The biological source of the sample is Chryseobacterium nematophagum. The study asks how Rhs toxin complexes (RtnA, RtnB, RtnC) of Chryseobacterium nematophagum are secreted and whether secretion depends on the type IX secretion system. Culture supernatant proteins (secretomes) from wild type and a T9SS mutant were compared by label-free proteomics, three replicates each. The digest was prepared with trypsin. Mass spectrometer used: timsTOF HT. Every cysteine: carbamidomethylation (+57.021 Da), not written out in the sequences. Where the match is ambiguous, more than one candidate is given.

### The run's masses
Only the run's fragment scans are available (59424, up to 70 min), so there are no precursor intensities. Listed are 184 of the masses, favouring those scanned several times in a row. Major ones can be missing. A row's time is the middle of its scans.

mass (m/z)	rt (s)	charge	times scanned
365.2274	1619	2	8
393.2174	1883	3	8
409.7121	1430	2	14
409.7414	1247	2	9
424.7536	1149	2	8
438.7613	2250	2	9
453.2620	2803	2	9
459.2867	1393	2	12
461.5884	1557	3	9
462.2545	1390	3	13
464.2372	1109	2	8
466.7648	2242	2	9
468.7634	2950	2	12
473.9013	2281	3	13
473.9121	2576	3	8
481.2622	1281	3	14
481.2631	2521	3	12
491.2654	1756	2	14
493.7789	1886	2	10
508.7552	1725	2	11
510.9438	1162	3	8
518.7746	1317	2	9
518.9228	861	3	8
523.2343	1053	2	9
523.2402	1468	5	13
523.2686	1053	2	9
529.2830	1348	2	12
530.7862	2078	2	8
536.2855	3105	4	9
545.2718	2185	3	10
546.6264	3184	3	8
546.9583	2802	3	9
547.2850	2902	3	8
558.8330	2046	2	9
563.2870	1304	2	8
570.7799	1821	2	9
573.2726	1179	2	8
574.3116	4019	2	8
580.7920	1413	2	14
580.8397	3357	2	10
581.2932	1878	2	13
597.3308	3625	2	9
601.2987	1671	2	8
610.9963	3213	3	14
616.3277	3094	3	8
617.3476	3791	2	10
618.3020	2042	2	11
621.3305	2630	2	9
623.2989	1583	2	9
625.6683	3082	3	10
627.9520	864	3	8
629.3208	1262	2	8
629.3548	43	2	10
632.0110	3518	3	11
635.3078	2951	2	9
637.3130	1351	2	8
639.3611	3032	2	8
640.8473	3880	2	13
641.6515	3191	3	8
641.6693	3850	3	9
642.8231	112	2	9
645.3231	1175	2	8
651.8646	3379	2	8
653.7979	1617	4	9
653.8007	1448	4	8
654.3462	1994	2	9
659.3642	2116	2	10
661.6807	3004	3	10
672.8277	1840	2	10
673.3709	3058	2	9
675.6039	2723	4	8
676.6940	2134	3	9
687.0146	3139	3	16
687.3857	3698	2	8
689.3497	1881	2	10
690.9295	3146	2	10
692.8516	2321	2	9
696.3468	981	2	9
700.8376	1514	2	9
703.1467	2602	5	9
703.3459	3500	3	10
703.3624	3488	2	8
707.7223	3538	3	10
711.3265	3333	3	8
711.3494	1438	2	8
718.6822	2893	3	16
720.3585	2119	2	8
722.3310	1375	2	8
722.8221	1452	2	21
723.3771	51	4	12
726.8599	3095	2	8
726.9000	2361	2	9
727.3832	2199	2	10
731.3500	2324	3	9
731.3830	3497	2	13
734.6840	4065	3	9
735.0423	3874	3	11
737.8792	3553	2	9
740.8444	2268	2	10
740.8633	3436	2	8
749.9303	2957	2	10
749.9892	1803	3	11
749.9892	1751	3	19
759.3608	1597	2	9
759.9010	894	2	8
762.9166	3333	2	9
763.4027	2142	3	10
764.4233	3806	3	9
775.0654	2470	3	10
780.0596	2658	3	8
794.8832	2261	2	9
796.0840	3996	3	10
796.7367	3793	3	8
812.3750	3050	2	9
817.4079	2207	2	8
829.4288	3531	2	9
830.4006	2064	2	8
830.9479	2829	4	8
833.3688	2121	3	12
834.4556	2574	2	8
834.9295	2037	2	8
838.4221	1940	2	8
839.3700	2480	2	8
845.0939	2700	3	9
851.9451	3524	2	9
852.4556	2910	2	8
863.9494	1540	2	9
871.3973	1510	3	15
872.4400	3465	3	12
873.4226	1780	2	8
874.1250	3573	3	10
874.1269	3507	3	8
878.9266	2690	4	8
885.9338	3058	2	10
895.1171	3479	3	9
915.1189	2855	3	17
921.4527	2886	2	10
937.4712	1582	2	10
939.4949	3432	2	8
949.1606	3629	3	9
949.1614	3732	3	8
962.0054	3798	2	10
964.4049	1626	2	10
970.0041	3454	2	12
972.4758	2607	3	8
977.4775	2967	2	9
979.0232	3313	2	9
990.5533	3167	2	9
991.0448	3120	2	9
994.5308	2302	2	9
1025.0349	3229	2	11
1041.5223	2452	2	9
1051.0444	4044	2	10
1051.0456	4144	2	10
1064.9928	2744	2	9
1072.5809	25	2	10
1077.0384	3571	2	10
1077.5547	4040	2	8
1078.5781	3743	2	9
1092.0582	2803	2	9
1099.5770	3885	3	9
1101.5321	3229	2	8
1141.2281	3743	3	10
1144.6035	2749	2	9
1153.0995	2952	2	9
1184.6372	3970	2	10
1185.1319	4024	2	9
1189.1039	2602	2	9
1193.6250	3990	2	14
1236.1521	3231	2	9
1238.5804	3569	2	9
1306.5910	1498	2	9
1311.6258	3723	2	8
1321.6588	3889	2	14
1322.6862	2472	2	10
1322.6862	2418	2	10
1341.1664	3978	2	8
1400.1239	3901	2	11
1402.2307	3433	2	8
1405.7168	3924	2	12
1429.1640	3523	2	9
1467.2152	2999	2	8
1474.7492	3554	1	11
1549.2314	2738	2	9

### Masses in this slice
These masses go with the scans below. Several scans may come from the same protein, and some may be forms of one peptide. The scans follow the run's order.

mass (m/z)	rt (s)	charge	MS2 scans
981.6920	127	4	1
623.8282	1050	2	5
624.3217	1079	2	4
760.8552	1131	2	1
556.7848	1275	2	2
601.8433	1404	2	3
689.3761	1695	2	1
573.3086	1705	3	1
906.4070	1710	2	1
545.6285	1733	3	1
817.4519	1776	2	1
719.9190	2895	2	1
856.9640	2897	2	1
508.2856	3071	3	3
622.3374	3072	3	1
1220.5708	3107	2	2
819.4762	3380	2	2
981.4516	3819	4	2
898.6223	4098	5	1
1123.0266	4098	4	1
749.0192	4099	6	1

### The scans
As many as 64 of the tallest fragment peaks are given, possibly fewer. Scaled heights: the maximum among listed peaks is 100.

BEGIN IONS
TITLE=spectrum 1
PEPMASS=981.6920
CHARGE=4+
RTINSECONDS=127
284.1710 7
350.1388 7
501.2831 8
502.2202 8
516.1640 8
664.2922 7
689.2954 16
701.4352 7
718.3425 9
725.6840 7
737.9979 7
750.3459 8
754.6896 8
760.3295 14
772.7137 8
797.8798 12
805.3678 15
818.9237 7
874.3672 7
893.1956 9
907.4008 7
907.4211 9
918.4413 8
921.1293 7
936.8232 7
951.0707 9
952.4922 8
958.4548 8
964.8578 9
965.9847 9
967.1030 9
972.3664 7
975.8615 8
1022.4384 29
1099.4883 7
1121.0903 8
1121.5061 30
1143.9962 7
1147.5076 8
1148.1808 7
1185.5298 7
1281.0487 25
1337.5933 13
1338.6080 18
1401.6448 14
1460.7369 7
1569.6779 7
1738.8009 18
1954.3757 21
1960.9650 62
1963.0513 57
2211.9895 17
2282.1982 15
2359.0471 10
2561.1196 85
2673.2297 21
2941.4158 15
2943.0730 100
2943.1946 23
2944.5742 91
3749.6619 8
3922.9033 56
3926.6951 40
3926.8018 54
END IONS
Peak assignments:
m/z 284.17: y(2)
m/z 689.30: y(6)
m/z 760.33: y(7)
m/z 907.40: y(8)
m/z 1022.44: y(9)
m/z 1121.51: y(10)
m/z 1738.80: b(16)
m/z 2211.99: b(20)
m/z 738.00: b(20)³⁺
m/z 2359.05: b(21)
m/z 2561.12: b(23)
m/z 1281.05: b(23)²⁺
m/z 1337.59: b(24)²⁺
m/z 1401.64: b(25)²⁺
m/z 1569.68: y(28)-NH3²⁺
Call: ANNALFHSDTVQTMAHMNLDFSDIQVDFASCSAHK with an M+1 precursor (confidence 75%); ANNALFHSDTVQTMAHMNLDFSDIQ[+0.9840]VDFASCSAHK (confidence 15%)
Either deamidation, or the instrument picked a heavier isotope.

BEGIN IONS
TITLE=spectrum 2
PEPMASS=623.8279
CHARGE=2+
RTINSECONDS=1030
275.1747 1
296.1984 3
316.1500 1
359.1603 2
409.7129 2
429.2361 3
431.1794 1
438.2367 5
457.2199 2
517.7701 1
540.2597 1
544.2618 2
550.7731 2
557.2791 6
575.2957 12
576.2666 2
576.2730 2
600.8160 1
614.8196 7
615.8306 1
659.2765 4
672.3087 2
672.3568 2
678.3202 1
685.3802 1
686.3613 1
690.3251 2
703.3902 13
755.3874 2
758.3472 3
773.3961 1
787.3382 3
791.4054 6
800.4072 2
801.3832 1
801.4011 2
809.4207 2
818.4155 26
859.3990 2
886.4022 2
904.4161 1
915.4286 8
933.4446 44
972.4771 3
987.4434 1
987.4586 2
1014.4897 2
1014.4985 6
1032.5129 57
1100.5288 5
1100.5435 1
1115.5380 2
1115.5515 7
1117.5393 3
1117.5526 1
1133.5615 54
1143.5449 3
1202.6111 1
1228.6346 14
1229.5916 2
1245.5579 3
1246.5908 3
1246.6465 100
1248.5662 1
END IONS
Peak assignments:
m/z 275.17: y(2)
m/z 438.24: y(3)
m/z 575.30: y(4)
m/z 703.39: y(5)
m/z 818.42: y(6)
m/z 409.71: y(6)²⁺
m/z 933.44: y(7)
m/z 1032.51: y(8)
m/z 1133.56: y(9)
m/z 429.24: b(4)
m/z 544.26: b(5)
m/z 672.36: b(6)
m/z 809.42: b(7)
m/z 972.48: b(8)
m/z 1100.54: b(9)
m/z 550.77: b(9)²⁺
m/z 686.36: y(5)-NH3
m/z 800.41: y(6)-H2O
m/z 801.38: y(6)-NH3
m/z 915.43: y(7)-H2O
m/z 1014.50: y(8)-H2O
m/z 1115.55: y(9)-H2O
m/z 296.20: b(3)-H2O
m/z 791.41: b(7)-H2O
m/z 614.82: precursor-H2O²⁺
m/z 1246.65: precursor
m/z 316.15: int(TVD)
m/z 431.18: int(TVDD)
Call: ITVDDKHYQK (confidence 99%)

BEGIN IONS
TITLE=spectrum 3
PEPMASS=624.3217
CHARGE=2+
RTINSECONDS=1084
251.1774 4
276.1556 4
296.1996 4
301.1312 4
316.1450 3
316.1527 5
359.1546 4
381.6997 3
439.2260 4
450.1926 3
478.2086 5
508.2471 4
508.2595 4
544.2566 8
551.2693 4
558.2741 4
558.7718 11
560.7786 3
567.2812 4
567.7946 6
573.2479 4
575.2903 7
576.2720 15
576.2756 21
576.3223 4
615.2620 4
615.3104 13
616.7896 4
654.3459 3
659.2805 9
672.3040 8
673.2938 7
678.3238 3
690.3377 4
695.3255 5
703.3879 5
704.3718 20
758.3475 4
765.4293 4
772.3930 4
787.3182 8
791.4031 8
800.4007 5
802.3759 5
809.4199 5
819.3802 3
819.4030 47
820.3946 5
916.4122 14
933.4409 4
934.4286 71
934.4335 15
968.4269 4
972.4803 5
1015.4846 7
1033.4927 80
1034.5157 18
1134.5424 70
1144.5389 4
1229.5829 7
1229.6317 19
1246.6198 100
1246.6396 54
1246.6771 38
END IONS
Relative to scan 2, this peptide measures about 0.99 Da heavier. Shared peaks include that scan's b(5), b(7) and b(8). Moved by the same mass, divided by the ion's charge: scan 2's b(9)²⁺ to 551.27, y(2) to 276.16, y(3) to 439.23, y(4) to 576.28, y(5) to 704.37.
Peak assignments:
m/z 276.16: y(2)
m/z 439.23: y(3)
m/z 576.28: y(4)
m/z 704.37: y(5)
m/z 819.40: y(6)
m/z 934.43: y(7)
m/z 1033.49: y(8)
m/z 1134.54: y(9)
m/z 544.26: b(5)
m/z 809.42: b(7)
m/z 972.48: b(8)
m/z 551.27: b(9)²⁺
m/z 802.38: y(6)-NH3
m/z 916.41: y(7)-H2O
m/z 1015.48: y(8)-H2O
m/z 508.25: y(8)-H2O²⁺
m/z 558.77: y(9)-H2O²⁺
m/z 296.20: b(3)-H2O
m/z 654.35: b(6)-H2O
m/z 791.40: b(7)-H2O
m/z 615.31: precursor-H2O²⁺
m/z 301.13: int(HY)
m/z 316.15: int(TVD)
m/z 359.15: int(DDK)
Call: ITVDDKHYQ[+0.9840]K (confidence 99%)

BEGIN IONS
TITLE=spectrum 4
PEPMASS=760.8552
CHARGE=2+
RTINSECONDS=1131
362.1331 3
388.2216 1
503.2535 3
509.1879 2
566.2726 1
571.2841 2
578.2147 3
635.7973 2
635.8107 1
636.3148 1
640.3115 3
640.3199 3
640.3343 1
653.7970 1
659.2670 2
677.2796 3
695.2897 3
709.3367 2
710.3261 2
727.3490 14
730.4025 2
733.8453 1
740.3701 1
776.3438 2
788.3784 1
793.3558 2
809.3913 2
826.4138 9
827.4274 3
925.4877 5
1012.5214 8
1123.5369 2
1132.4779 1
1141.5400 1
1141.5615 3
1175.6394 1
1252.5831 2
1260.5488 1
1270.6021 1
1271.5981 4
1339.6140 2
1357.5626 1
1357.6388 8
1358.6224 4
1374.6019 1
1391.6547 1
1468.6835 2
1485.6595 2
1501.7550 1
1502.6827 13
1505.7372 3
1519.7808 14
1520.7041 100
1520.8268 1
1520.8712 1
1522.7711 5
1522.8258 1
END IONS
Peak assignments:
m/z 503.25: y(4)
m/z 640.32: y(5)
m/z 727.35: y(6)
m/z 826.41: y(7)
m/z 925.49: y(8)
m/z 1012.52: y(9)
m/z 1141.56: y(10)
m/z 571.28: y(10)²⁺
m/z 1270.60: y(11)
m/z 635.81: y(11)²⁺
m/z 1357.64: y(12)
m/z 509.19: b(4)
m/z 695.29: b(6)
m/z 1260.55: b(11)
m/z 1374.60: b(12)
m/z 709.34: y(6)-H2O
m/z 710.33: y(6)-NH3
m/z 809.39: y(7)-NH3
m/z 1252.58: y(11)-H2O
m/z 1339.61: y(12)-H2O
m/z 362.13: b(3)-H2O
m/z 578.21: b(5)-H2O
m/z 677.28: b(6)-H2O
m/z 776.34: b(7)-H2O
m/z 1357.56: b(12)-NH3
m/z 1520.70: precursor
m/z 636.31: y(11)²⁺ iso1
Call: YSEESVVSHNQNK (confidence 99%)

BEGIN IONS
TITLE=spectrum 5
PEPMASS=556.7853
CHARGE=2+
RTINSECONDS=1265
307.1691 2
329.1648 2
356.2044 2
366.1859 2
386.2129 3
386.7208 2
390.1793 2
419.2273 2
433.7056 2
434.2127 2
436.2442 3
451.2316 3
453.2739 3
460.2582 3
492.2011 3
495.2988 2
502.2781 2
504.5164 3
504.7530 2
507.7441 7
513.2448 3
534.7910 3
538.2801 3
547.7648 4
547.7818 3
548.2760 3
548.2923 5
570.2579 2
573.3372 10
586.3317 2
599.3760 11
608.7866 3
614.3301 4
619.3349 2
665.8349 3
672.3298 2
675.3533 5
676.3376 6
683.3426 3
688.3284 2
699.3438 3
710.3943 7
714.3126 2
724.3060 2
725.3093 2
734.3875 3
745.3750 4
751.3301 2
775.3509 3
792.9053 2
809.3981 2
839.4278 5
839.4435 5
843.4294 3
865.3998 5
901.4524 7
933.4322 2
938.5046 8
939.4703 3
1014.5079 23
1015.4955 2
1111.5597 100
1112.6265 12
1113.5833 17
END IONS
Peak assignments:
m/z 460.26: y(4)
m/z 573.34: y(5)
m/z 710.39: y(6)
m/z 839.44: y(7)
m/z 938.50: y(8)
m/z 504.75: y(9)-NH3²⁺
m/z 547.78: precursor-H2O²⁺
m/z 548.28: precursor-NH3²⁺
Call: SSVEHLGVER (confidence 90%)

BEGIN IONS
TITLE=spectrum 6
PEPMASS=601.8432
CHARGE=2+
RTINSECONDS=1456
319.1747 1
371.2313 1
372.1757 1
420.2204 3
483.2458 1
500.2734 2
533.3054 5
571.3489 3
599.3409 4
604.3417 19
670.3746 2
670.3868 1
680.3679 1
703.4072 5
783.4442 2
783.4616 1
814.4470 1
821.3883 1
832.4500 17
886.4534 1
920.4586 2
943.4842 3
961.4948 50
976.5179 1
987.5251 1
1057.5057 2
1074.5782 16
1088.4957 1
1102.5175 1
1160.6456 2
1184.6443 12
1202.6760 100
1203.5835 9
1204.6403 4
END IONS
Peak assignments:
m/z 319.17: y(3)
m/z 420.22: y(4)
m/z 533.31: y(5)
m/z 604.34: y(6)
m/z 703.41: y(7)
m/z 832.45: y(8)
m/z 961.49: y(9)
m/z 1074.58: y(10)
m/z 371.23: b(3)
m/z 500.27: b(4)
m/z 599.34: b(5)
m/z 670.37: b(6)
m/z 783.46: b(7)
m/z 814.45: y(8)-H2O
m/z 943.48: y(9)-H2O
m/z 483.25: b(4)-NH3
m/z 571.35: a(5)
m/z 1202.68: precursor
m/z 372.18: int(IEE)
Call: KIEEVAITGSR (confidence 99%)

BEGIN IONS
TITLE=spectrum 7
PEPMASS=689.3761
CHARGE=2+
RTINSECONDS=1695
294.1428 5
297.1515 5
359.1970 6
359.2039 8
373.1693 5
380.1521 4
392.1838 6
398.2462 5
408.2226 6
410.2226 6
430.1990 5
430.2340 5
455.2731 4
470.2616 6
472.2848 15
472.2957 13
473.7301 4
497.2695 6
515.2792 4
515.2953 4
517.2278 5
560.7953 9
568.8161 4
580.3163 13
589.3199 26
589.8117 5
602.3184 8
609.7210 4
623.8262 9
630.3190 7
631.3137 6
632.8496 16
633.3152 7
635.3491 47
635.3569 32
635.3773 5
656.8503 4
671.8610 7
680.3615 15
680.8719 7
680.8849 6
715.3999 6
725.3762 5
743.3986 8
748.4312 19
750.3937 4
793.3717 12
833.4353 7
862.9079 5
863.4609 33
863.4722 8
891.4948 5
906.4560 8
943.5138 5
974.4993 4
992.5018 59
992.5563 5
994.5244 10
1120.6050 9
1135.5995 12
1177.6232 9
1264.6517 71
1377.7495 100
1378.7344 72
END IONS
Peak assignments:
m/z 359.20: y(3)
m/z 472.28: y(4)
m/z 635.35: y(5)
m/z 748.43: y(6)
m/z 863.46: y(7)
m/z 992.50: y(8)
m/z 1120.61: y(9)
m/z 560.80: y(9)²⁺
m/z 1177.62: y(10)
m/z 589.32: y(10)²⁺
m/z 1264.65: y(11)
m/z 515.28: b(5)
m/z 630.32: b(6)
m/z 743.40: b(7)
m/z 906.46: b(8)
m/z 602.32: b(11)²⁺
m/z 974.50: y(8)-H2O
m/z 580.32: y(10)-H2O²⁺
m/z 623.83: y(11)-H2O²⁺
m/z 497.27: b(5)-H2O
m/z 725.38: b(7)-H2O
m/z 715.40: a(7)
m/z 680.36: precursor-H2O²⁺
m/z 680.87: precursor-NH3²⁺
m/z 373.17: int(KED)
m/z 392.18: int(DIY)
Call: LSGKEDIYLSPR (confidence 99%)

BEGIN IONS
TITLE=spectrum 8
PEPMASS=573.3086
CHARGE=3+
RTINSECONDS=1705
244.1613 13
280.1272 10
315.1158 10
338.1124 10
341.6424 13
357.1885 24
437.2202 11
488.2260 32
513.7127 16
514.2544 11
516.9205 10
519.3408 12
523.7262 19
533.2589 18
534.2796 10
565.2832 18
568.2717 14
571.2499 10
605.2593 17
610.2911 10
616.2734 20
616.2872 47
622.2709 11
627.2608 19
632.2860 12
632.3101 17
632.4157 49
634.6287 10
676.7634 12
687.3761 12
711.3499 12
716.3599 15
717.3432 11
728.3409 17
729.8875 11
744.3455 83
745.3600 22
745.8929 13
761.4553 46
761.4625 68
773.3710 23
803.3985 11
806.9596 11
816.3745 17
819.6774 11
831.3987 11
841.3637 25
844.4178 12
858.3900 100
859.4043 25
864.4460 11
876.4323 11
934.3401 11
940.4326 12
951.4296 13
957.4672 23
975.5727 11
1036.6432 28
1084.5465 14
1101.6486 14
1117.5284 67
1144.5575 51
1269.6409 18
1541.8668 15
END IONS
Peak assignments:
m/z 244.16: y(2)
m/z 632.42: y(5)
m/z 761.46: y(6)
m/z 745.89: y(13)²⁺
m/z 357.19: b(3)
m/z 488.23: b(4)
m/z 616.29: b(6)
m/z 744.35: b(7)
m/z 858.39: b(8)
m/z 957.47: b(9)
m/z 841.36: b(8)-NH3
m/z 940.43: b(9)-NH3
Call: RAEMAGQNVEIFKPK (confidence 99%)

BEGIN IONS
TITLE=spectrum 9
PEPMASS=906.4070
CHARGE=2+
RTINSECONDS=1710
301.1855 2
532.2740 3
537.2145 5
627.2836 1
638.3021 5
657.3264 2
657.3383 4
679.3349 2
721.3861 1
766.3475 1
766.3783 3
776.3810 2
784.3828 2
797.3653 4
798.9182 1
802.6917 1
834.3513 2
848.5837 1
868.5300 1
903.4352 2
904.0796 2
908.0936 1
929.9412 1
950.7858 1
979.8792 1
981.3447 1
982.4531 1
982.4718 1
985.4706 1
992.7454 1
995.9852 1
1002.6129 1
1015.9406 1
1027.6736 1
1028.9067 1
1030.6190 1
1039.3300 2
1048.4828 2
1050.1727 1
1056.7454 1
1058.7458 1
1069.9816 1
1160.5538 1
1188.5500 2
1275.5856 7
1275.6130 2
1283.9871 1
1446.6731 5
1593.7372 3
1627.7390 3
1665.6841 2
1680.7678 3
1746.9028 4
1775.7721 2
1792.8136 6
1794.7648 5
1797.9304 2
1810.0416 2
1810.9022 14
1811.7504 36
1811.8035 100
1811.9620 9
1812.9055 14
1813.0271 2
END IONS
Peak assignments:
m/z 532.27: y(5)
m/z 679.33: y(6)
m/z 766.38: y(7)
m/z 903.44: y(8)
m/z 1275.59: y(12)
m/z 638.30: y(12)²⁺
m/z 1446.67: y(14)
m/z 1593.74: y(15)
m/z 797.37: y(15)²⁺
m/z 1680.77: y(16)
m/z 537.21: b(5)
m/z 1665.68: b(16)
m/z 1160.55: y(11)-H2O
m/z 1811.80: precursor
Call: MSFGNPSSTHSFGQEAK (confidence 99%)

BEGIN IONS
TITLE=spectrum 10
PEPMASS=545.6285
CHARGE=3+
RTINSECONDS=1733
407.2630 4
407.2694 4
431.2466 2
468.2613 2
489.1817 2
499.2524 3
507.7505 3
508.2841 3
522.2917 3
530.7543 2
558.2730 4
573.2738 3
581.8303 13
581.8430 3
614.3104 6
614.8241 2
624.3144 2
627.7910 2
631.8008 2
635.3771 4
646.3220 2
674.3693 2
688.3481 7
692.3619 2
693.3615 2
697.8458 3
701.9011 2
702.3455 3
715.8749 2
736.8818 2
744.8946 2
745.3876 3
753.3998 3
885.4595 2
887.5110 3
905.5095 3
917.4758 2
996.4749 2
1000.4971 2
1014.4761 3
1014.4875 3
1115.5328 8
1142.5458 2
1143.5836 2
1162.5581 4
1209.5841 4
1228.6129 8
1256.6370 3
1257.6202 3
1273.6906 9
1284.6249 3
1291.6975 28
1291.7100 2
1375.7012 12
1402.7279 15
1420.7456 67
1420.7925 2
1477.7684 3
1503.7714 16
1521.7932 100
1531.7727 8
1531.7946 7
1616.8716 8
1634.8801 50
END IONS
Peak assignments:
m/z 407.26: y(3)
m/z 522.29: y(4)
m/z 635.38: y(5)
m/z 905.51: y(7)
m/z 581.83: y(9)²⁺
m/z 1291.70: y(10)
m/z 1420.75: y(11)
m/z 1521.79: y(12)
m/z 1000.50: b(8)
m/z 1228.61: b(10)
m/z 614.82: b(10)²⁺
m/z 1375.70: b(11)
m/z 688.35: b(11)²⁺
m/z 744.89: b(12)²⁺
m/z 1273.69: y(10)-H2O
m/z 1402.73: y(11)-H2O
m/z 1503.77: y(12)-H2O
m/z 1634.88: precursor
m/z 489.18: int(TEEE)
Call: LTEEEKNRLN[+0.9840]FLK (confidence 99%)

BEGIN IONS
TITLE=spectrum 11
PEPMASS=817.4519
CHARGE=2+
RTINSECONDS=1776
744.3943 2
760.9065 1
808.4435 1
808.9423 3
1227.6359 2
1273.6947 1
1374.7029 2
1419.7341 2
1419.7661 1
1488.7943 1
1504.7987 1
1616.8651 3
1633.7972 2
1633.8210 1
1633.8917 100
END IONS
Against scan 10, the neutral mass is about 0.97 Da lighter. Shifted by that mass, divided by the ion's charge: that scan's b(10) to 1227.64, b(11) to 1374.70, b(12)²⁺ to 744.39, y(11) to 1419.77.
Peak assignments:
m/z 1419.77: y(11)
m/z 760.91: y(12)²⁺
m/z 1227.64: b(10)
m/z 1374.70: b(11)
m/z 744.39: b(12)²⁺
m/z 1273.69: y(10)-NH3
m/z 808.44: precursor-H2O²⁺
m/z 808.94: precursor-NH3²⁺
m/z 1633.89: precursor
Call: LTEEEKNRLNFLK (confidence 90%)

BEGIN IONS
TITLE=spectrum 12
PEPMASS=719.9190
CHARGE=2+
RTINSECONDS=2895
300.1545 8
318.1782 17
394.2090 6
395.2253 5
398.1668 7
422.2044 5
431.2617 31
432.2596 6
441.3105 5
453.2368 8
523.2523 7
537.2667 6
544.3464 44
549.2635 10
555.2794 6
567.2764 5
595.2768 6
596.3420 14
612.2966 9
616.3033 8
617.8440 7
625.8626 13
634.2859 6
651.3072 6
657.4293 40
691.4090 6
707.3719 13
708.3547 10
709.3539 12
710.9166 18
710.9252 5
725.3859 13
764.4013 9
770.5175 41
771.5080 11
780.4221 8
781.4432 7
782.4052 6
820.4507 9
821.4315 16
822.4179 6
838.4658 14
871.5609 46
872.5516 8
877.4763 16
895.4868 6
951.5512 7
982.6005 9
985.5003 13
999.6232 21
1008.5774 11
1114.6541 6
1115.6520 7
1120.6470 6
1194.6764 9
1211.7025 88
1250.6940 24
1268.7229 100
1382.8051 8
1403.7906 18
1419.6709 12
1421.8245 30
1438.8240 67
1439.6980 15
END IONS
Peak assignments:
m/z 318.18: y(3)
m/z 431.26: y(4)
m/z 544.35: y(5)
m/z 657.43: y(6)
m/z 770.52: y(7)
m/z 871.56: y(8)
m/z 999.62: y(9)
m/z 1114.65: y(10)
m/z 1211.70: y(11)
m/z 1268.72: y(12)
m/z 691.41: y(13)²⁺
m/z 782.41: b(8)
m/z 895.49: b(9)
m/z 1008.58: b(10)
m/z 982.60: y(9)-NH3
m/z 1194.68: y(11)-NH3
m/z 625.86: y(12)-H2O²⁺
m/z 422.20: b(5)-H2O
m/z 651.31: b(7)-H2O
m/z 764.40: b(8)-H2O
m/z 877.48: b(9)-H2O
m/z 710.92: precursor-H2O²⁺
m/z 1438.82: precursor
m/z 398.17: int(GPDQ)
m/z 441.31: int(TLLL)
m/z 555.28: int(PDQTL)
m/z 1115.65: y(10) iso1
Call: GLGPDQTLLLLNGK (confidence 99%)

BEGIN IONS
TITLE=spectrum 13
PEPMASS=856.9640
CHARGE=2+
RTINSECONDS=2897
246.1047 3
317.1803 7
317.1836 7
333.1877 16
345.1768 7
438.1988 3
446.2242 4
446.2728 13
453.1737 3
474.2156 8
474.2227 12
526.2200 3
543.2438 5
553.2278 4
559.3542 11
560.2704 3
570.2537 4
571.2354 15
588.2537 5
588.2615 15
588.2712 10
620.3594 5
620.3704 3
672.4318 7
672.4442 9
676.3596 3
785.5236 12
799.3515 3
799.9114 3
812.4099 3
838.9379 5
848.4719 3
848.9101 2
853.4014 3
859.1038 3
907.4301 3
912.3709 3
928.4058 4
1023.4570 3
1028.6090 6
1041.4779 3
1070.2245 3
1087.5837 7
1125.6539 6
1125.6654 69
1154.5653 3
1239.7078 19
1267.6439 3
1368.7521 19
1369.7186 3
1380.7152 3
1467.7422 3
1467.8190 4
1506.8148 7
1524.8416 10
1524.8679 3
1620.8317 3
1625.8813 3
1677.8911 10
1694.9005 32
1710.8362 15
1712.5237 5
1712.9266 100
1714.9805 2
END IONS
Peak assignments:
m/z 333.19: y(3)
m/z 446.27: y(4)
m/z 559.35: y(5)
m/z 672.44: y(6)
m/z 785.52: y(7)
m/z 1028.61: y(9)
m/z 1125.67: y(10)
m/z 1239.71: y(11)
m/z 620.36: y(11)²⁺
m/z 1368.75: y(12)
m/z 1467.82: y(13)
m/z 1524.84: y(14)
m/z 1625.88: y(15)
m/z 246.10: b(3)
m/z 345.18: b(4)
m/z 474.22: b(5)
m/z 588.26: b(6)
m/z 799.35: b(8)
m/z 928.41: b(9)
m/z 1041.48: b(10)
m/z 1154.57: b(11)
m/z 1267.64: b(12)
m/z 1380.72: b(13)
m/z 676.36: y(12)-NH3²⁺
m/z 1506.81: y(14)-H2O
m/z 570.25: b(6)-H2O
m/z 571.24: b(6)-NH3
m/z 1023.46: b(10)-H2O
m/z 317.18: a(4)
m/z 446.22: a(5)
m/z 560.27: a(6)
m/z 1712.93: precursor
Call: STGVENPNEILLLASR (confidence 99%)

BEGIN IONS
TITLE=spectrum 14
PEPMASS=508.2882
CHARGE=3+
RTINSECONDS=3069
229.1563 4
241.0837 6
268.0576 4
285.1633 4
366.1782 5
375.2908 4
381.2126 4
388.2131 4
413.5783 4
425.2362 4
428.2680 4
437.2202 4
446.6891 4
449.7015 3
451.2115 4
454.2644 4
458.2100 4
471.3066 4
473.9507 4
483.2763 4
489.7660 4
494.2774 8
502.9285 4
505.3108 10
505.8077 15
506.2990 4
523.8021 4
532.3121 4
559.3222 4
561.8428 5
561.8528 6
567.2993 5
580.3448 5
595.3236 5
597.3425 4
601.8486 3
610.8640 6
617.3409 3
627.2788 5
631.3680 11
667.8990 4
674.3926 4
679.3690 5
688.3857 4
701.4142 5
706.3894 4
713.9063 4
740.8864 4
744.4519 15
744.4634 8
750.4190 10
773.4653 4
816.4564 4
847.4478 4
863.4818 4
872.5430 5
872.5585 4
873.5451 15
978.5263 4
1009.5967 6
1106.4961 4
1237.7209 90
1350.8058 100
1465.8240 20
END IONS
Peak assignments:
m/z 631.37: y(5)
m/z 744.45: y(6)
m/z 872.54: y(7)
m/z 1009.60: y(8)
m/z 505.31: y(8)²⁺
m/z 561.84: y(9)²⁺
m/z 1237.72: y(10)
m/z 1350.81: y(11)
m/z 1465.82: y(12)
m/z 428.27: y(7)-NH3²⁺
m/z 366.18: int(DLH)
Call: GDIDLHKLEELLK (confidence 99%)

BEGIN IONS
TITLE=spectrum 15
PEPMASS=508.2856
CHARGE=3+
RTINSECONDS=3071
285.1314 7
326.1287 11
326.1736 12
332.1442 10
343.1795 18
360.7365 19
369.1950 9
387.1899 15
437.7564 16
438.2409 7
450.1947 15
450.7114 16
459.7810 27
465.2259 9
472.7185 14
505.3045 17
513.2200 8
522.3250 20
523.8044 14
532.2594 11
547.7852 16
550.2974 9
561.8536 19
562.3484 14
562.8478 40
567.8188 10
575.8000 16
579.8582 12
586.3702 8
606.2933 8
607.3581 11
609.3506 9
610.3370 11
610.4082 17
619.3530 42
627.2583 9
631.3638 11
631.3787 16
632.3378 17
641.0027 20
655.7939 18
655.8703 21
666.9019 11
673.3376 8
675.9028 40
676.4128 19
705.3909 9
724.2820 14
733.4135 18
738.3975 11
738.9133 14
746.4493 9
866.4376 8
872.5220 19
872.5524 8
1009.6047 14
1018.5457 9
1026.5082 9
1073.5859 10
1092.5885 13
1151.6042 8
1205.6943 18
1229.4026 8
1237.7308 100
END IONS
The same precursor as scan 14 and at about the same time. Recurring here: that scan's y(5), y(7), y(8), y(8)²⁺, y(9)²⁺ and y(10).
Peak assignments:
m/z 631.36: y(5)
m/z 872.55: y(7)
m/z 1009.60: y(8)
m/z 505.30: y(8)²⁺
m/z 561.85: y(9)²⁺
m/z 1237.73: y(10)
m/z 619.35: y(10)²⁺
m/z 675.90: y(11)²⁺
m/z 733.41: y(12)²⁺
m/z 575.80: b(10)²⁺
m/z 632.34: b(11)²⁺
m/z 666.90: y(11)-H2O²⁺
m/z 438.24: b(8)-NH3²⁺
Call: GDIDLHKLEELLK (confidence 99%)

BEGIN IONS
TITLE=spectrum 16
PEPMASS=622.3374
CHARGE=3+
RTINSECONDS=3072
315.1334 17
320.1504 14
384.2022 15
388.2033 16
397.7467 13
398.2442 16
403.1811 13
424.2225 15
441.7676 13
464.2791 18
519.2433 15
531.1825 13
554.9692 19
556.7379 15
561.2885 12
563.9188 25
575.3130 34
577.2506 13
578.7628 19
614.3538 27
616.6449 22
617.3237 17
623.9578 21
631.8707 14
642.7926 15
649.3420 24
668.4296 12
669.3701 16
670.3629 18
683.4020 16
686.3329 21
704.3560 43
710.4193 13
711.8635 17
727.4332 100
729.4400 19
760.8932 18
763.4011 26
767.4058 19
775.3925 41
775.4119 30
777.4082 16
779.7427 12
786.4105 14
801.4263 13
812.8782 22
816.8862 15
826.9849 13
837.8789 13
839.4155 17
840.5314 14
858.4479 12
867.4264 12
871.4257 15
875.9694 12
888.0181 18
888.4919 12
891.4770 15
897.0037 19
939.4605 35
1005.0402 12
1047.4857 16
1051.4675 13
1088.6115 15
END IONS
Peak assignments:
m/z 575.31: y(6)
m/z 704.36: y(7)
m/z 775.39: y(8)
m/z 388.20: y(8)²⁺
m/z 614.35: b(6)
m/z 727.43: b(7)
m/z 464.28: b(9)²⁺
m/z 617.32: y(12)-H2O²⁺
Call: TKGVDIILSYAENIGSGK (confidence 90%)

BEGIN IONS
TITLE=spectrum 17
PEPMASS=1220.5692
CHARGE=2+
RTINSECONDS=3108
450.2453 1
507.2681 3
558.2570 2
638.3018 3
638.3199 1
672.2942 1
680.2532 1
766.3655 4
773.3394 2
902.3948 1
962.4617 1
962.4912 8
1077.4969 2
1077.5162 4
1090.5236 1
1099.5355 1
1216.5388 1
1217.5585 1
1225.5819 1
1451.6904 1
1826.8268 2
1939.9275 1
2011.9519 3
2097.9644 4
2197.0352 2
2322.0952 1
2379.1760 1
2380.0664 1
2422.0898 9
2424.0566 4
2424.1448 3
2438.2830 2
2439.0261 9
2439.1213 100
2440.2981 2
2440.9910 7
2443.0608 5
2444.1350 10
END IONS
Peak assignments:
m/z 450.25: y(4)
m/z 507.27: y(5)
m/z 638.30: y(6)
m/z 766.37: y(7)
m/z 962.49: y(9)
m/z 1077.52: y(10)
m/z 1451.69: y(14)
m/z 1939.93: y(19)
m/z 2097.96: y(21)
m/z 2197.04: y(22)
m/z 558.26: b(6)
m/z 672.29: b(7)
m/z 773.34: b(8)
m/z 902.39: b(9)
m/z 1216.54: b(13)
m/z 1090.52: y(22)-NH3²⁺
Call: DQVSAGNTESGGIFDPVQMGFAGR (confidence 99%)

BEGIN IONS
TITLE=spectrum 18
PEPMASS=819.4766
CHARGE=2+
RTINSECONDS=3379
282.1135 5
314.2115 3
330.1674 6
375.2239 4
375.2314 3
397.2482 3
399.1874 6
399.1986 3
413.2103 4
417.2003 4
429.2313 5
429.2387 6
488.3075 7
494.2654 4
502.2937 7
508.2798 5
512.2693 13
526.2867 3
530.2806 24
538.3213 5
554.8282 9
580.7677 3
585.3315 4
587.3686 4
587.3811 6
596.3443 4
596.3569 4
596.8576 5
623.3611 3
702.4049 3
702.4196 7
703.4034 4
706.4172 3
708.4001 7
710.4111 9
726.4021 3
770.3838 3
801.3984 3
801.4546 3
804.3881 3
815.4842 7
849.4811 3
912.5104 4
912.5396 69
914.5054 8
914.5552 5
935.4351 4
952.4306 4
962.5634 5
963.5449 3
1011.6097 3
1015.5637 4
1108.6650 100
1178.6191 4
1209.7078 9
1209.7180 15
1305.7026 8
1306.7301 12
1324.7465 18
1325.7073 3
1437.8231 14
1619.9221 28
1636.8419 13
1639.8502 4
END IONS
Peak assignments:
m/z 375.22: y(3)
m/z 488.31: y(4)
m/z 587.38: y(5)
m/z 702.40: y(6)
m/z 815.48: y(7)
m/z 912.54: y(8)
m/z 1011.61: y(9)
m/z 1108.67: y(10)
m/z 554.83: y(10)²⁺
m/z 1209.71: y(11)
m/z 1324.75: y(12)
m/z 1437.82: y(13)
m/z 314.21: b(3)
m/z 429.23: b(4)
m/z 530.28: b(5)
m/z 726.40: b(7)
m/z 596.36: y(11)-H2O²⁺
m/z 1306.73: y(12)-H2O
m/z 710.41: y(13)-H2O²⁺
m/z 512.27: b(5)-H2O
m/z 708.40: b(7)-H2O
m/z 330.17: int(IDT)
m/z 538.32: int(PIDVI)
m/z 596.86: y(11)-H2O²⁺ iso1
Call: TVIDTPVPIDVIDIK (confidence 99%)

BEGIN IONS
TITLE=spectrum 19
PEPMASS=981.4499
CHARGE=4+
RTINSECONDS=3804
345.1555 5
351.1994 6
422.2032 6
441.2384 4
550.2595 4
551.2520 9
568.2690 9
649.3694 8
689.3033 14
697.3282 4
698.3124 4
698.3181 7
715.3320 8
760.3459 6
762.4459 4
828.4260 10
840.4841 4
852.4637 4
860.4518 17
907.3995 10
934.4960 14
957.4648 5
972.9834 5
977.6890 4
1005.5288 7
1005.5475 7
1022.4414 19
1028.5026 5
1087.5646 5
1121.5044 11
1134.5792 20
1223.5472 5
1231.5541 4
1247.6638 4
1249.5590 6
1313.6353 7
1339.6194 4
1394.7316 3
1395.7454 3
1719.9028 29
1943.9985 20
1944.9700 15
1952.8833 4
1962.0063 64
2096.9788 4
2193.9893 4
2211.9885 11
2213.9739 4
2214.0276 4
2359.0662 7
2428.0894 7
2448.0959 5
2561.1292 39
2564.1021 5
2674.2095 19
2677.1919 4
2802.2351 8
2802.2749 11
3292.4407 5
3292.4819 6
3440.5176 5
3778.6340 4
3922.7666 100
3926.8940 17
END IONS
Peak assignments:
m/z 689.30: y(6)
m/z 345.16: y(6)²⁺
m/z 760.35: y(7)
m/z 907.40: y(8)
m/z 1022.44: y(9)
m/z 1121.50: y(10)
m/z 1249.56: y(11)
m/z 3292.44: y(29)
m/z 2096.98: b(19)
m/z 2211.99: b(20)
m/z 2359.07: b(21)
m/z 1223.55: b(22)²⁺
m/z 2561.13: b(23)
m/z 2674.21: b(24)
m/z 2802.27: b(25)
m/z 1231.55: y(11)-H2O
m/z 2193.99: b(20)-H2O
m/z 2428.09: b(22)-H2O
m/z 3922.77: precursor
Call: ANNALFHSDTVQTMAHMNLDFSDIQVDFASCSAHK (confidence 90%)
Apparently also in the isolation window: QNPVEFIEAGDIGAAVGFK [z=2] - b(5) 568.27, y(7) 649.37, y(8) 762.45, b(7) 828.43, y(10) 934.50, b(8) 957.46, b(9) 1028.50, y(12) 1134.58, y(13) 1247.66, b(12) 1313.64, y(14) 1394.73, y(17) 1719.90

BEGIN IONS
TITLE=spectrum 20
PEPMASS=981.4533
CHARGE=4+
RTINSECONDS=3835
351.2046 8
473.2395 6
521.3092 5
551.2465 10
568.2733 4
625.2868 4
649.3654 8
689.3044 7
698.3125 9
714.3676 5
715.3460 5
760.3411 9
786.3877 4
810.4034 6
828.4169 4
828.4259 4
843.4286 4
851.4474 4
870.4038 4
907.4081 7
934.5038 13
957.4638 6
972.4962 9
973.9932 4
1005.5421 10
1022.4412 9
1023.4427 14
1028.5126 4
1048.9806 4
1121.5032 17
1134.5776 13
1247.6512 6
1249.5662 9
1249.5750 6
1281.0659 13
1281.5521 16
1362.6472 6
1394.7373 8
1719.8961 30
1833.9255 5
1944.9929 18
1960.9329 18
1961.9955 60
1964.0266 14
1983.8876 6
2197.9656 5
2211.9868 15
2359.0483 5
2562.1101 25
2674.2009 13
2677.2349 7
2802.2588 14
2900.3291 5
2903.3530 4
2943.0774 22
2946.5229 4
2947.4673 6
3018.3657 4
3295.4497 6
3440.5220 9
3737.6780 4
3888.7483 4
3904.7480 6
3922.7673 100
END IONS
The same precursor as scan 19. Recurring here: that scan's b(24), b(25), y(6), y(7), y(8), y(9), y(10) and y(11).
Peak assignments:
m/z 689.30: y(6)
m/z 760.34: y(7)
m/z 907.41: y(8)
m/z 1022.44: y(9)
m/z 1121.50: y(10)
m/z 1249.57: y(11)
m/z 625.29: y(11)²⁺
m/z 1362.65: y(12)
m/z 3737.68: y(33)
m/z 1983.89: b(18)
m/z 1048.98: b(19)²⁺
m/z 2211.99: b(20)
m/z 2359.05: b(21)
m/z 1281.07: b(23)²⁺
m/z 2674.20: b(24)
m/z 2802.26: b(25)
m/z 3922.77: precursor
Call: ANNALFHSDTVQTMAHMNLDFSDIQVDFASCSAHK (confidence 90%)
Apparently also in the isolation window: QNPVEFIEAGDIGAAVGFK [z=2] - y(3) 351.20, y(5) 521.31, b(5) 568.27, y(7) 649.37, b(6) 715.35, b(7) 828.43, y(10) 934.50, b(8) 957.46, y(11) 1005.54, y(12) 1134.58, y(14) 1394.74, y(17) 1719.90

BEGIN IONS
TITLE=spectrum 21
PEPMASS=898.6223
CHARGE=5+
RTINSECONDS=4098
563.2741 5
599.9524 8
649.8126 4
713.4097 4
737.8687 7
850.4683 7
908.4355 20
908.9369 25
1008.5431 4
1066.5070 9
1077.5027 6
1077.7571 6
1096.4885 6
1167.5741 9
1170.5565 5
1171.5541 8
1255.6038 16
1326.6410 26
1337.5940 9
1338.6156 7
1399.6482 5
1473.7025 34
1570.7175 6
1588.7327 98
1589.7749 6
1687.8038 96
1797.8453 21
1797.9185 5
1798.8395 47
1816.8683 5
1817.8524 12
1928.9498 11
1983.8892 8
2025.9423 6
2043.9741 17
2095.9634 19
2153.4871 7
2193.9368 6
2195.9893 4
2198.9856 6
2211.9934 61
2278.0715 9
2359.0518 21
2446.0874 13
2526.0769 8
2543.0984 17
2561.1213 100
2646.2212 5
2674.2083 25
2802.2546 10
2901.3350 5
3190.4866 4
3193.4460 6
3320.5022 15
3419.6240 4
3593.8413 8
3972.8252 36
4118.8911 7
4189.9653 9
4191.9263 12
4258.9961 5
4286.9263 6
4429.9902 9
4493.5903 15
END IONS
Relative to scan 20, this peptide measures about 566.29 Da heavier. Shared peaks include that scan's b(18), b(20), b(21), b(24) and b(25). Shifted by that mass: that scan's y(6) to 1255.60 (y(11) here), y(7) to 1326.64 (y(12) here), y(8) to 1473.70 (y(13) here), y(9) to 1588.73 (y(14) here), y(10) to 1687.80 (y(15) here).
Peak assignments:
m/z 713.41: y(6)
m/z 850.47: y(7)
m/z 1008.54: y(9)
m/z 1255.60: y(11)
m/z 1326.64: y(12)
m/z 1473.70: y(13)
m/z 1588.73: y(14)
m/z 1687.80: y(15)
m/z 563.27: y(15)³⁺
m/z 908.44: y(16)²⁺
m/z 1928.95: y(17)
m/z 2043.97: y(18)
m/z 2278.07: y(20)
m/z 4118.89: y(36)
m/z 4189.97: y(37)
m/z 1170.56: b(11)
m/z 649.81: b(12)²⁺
m/z 1399.65: b(13)
m/z 1983.89: b(18)
m/z 2211.99: b(20)
m/z 2359.05: b(21)
m/z 2446.09: b(22)
m/z 2561.12: b(23)
m/z 2674.21: b(24)
m/z 1337.59: b(24)²⁺
m/z 2802.25: b(25)
m/z 2901.34: b(26)
m/z 1570.72: y(14)-H2O
m/z 1797.85: y(16)-H2O
m/z 1798.84: y(16)-NH3
m/z 2025.94: y(18)-H2O
m/z 4286.93: y(38)-NH3
m/z 2543.10: b(23)-H2O
m/z 2646.22: a(24)
m/z 908.94: y(16)²⁺ iso1
Call: ANNALFHSDTVQTMAHMNLDFSDIQVDFASCSAHKFHGPK (confidence 99%)

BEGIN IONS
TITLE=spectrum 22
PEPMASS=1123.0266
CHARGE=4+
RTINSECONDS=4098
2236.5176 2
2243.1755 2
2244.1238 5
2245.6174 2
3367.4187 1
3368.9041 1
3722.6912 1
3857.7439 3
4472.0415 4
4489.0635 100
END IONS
Peak assignments:
m/z 4489.06: precursor
Call: ANNALFHSDTVQTMAHMNLDFSDIQVDFASCSAHKFHGPK (confidence 60%)

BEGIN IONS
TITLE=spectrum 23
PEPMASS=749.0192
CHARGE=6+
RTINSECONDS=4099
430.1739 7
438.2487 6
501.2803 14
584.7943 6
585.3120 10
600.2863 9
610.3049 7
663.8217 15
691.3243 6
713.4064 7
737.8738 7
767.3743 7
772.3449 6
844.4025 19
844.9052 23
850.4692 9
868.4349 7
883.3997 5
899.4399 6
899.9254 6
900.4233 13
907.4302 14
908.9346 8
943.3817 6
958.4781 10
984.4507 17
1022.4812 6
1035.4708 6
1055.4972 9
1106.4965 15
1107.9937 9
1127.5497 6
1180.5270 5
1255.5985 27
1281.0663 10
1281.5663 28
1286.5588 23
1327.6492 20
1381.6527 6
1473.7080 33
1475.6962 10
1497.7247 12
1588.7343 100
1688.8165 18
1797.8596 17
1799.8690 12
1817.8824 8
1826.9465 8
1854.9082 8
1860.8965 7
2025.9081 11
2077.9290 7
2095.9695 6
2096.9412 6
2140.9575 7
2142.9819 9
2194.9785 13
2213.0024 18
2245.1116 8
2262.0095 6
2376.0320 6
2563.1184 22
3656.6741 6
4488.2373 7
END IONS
Same neutral mass as scan 21, in a different charge state and at about the same time. Shared peaks include scan 21's y(6), y(7), y(11), y(13) and y(14).
Peak assignments:
m/z 438.25: y(4)
m/z 585.31: y(5)
m/z 713.41: y(6)
m/z 850.47: y(7)
m/z 584.79: y(10)²⁺
m/z 1255.60: y(11)
m/z 663.82: y(12)²⁺
m/z 1473.71: y(13)
m/z 1588.73: y(14)
m/z 844.40: y(15)²⁺
m/z 1022.48: y(18)²⁺
m/z 2096.94: b(19)
m/z 1106.50: b(20)²⁺
m/z 1281.07: b(23)²⁺
m/z 1797.86: y(16)-H2O
m/z 899.44: y(16)-H2O²⁺
m/z 899.93: y(16)-NH3²⁺
m/z 2376.03: y(21)-NH3
m/z 1281.57: b(12)-NH3
m/z 1381.65: b(13)-H2O
m/z 691.32: b(13)-H2O²⁺
m/z 2194.98: b(20)-NH3
m/z 844.91: y(15)²⁺ iso1
m/z 900.42: y(16)-NH3²⁺ iso1
Call: ANNALFHSDTVQTMAHMNLDFSDIQVDFASCSAHKFHGPK (confidence 90%)

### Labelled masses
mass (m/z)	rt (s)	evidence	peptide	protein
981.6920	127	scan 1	ANNALFHSDTVQTMAHMNLDFSDIQVDFASCSAHK with an M+1 precursor (uncertain)	cysteine desulfurase (A0A3M7L9Z3)
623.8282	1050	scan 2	ITVDDKHYQK	CSN1S2 of Bos taurus, a contaminant
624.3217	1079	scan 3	ITVDDKHYQ[+0.9840]K	CSN1S2 of Bos taurus, a contaminant
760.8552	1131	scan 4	YSEESVVSHNQNK	tdk
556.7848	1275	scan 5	SSVEHLGVER	cysteine desulfurase (A0A3M7L9Z3)
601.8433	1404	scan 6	KIEEVAITGSR	TonB-dependent receptor (A0A3M7LD57)
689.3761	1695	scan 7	LSGKEDIYLSPR	TonB-dependent receptor (A0A3M7LD57)
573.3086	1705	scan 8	RAEMAGQNVEIFKPK	tdk
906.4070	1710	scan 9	MSFGNPSSTHSFGQEAK	cysteine desulfurase (A0A3M7L9Z3)
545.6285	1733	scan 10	LTEEEKNRLN[+0.9840]FLK	CSN1S2 of Bos taurus, a contaminant
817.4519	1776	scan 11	LTEEEKNRLNFLK	CSN1S2 of Bos taurus, a contaminant
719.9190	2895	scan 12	GLGPDQTLLLLNGK	TonB-dependent receptor (A0A3M7LD57)
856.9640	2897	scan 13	STGVENPNEILLLASR	tdk
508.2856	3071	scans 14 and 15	GDIDLHKLEELLK	cysteine desulfurase (A0A3M7L9Z3)
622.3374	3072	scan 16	TKGVDIILSYAENIGSGK	TonB-dependent receptor (A0A3M7LD57)
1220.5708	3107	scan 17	DQVSAGNTESGGIFDPVQMGFAGR	TonB-dependent receptor (A0A3M7LD57)
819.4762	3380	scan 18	TVIDTPVPIDVIDIK	TonB-dependent receptor (A0A3M7LD57)
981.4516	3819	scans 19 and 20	ANNALFHSDTVQTMAHMNLDFSDIQVDFASCSAHK	cysteine desulfurase (A0A3M7L9Z3)
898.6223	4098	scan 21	ANNALFHSDTVQTMAHMNLDFSDIQVDFASCSAHKFHGPK	cysteine desulfurase (A0A3M7L9Z3)
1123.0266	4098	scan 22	ANNALFHSDTVQTMAHMNLDFSDIQVDFASCSAHKFHGPK (uncertain)	cysteine desulfurase (A0A3M7L9Z3), if the peptide is right
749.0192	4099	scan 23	ANNALFHSDTVQTMAHMNLDFSDIQVDFASCSAHKFHGPK	cysteine desulfurase (A0A3M7L9Z3)

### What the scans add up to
- Scans 1, 5, 9, 14, 15, 19, 20, 21 and 23: 5 peptides of cysteine desulfurase (D1632_14565, A0A3M7L9Z3). These scans cover residues 28-44, 81-90, 125-137 and 169-208 of its 391 residues. Scan 22 may belong here too.
- Scans 2, 3, 10 and 11: 2 peptides of Alpha-S2-casein (CSN1S2, P02663, Bos taurus), a common contaminant. These scans cover residues 86-95 and 168-180 of its 222 residues.
- Scans 4, 8 and 13: 3 peptides of Thymidine kinase (tdk, A0A3M7TC34). These scans cover residues 37-51, 56-68 and 71-86 of its 196 residues.
- Scans 6, 7, 12, 16, 17 and 18: 6 peptides of TonB-dependent receptor (D1632_01495, A0A3M7LD57). These scans cover residues 31-41, 46-60, 103-116, 639-656, 679-690 and 778-801 of its 811 residues.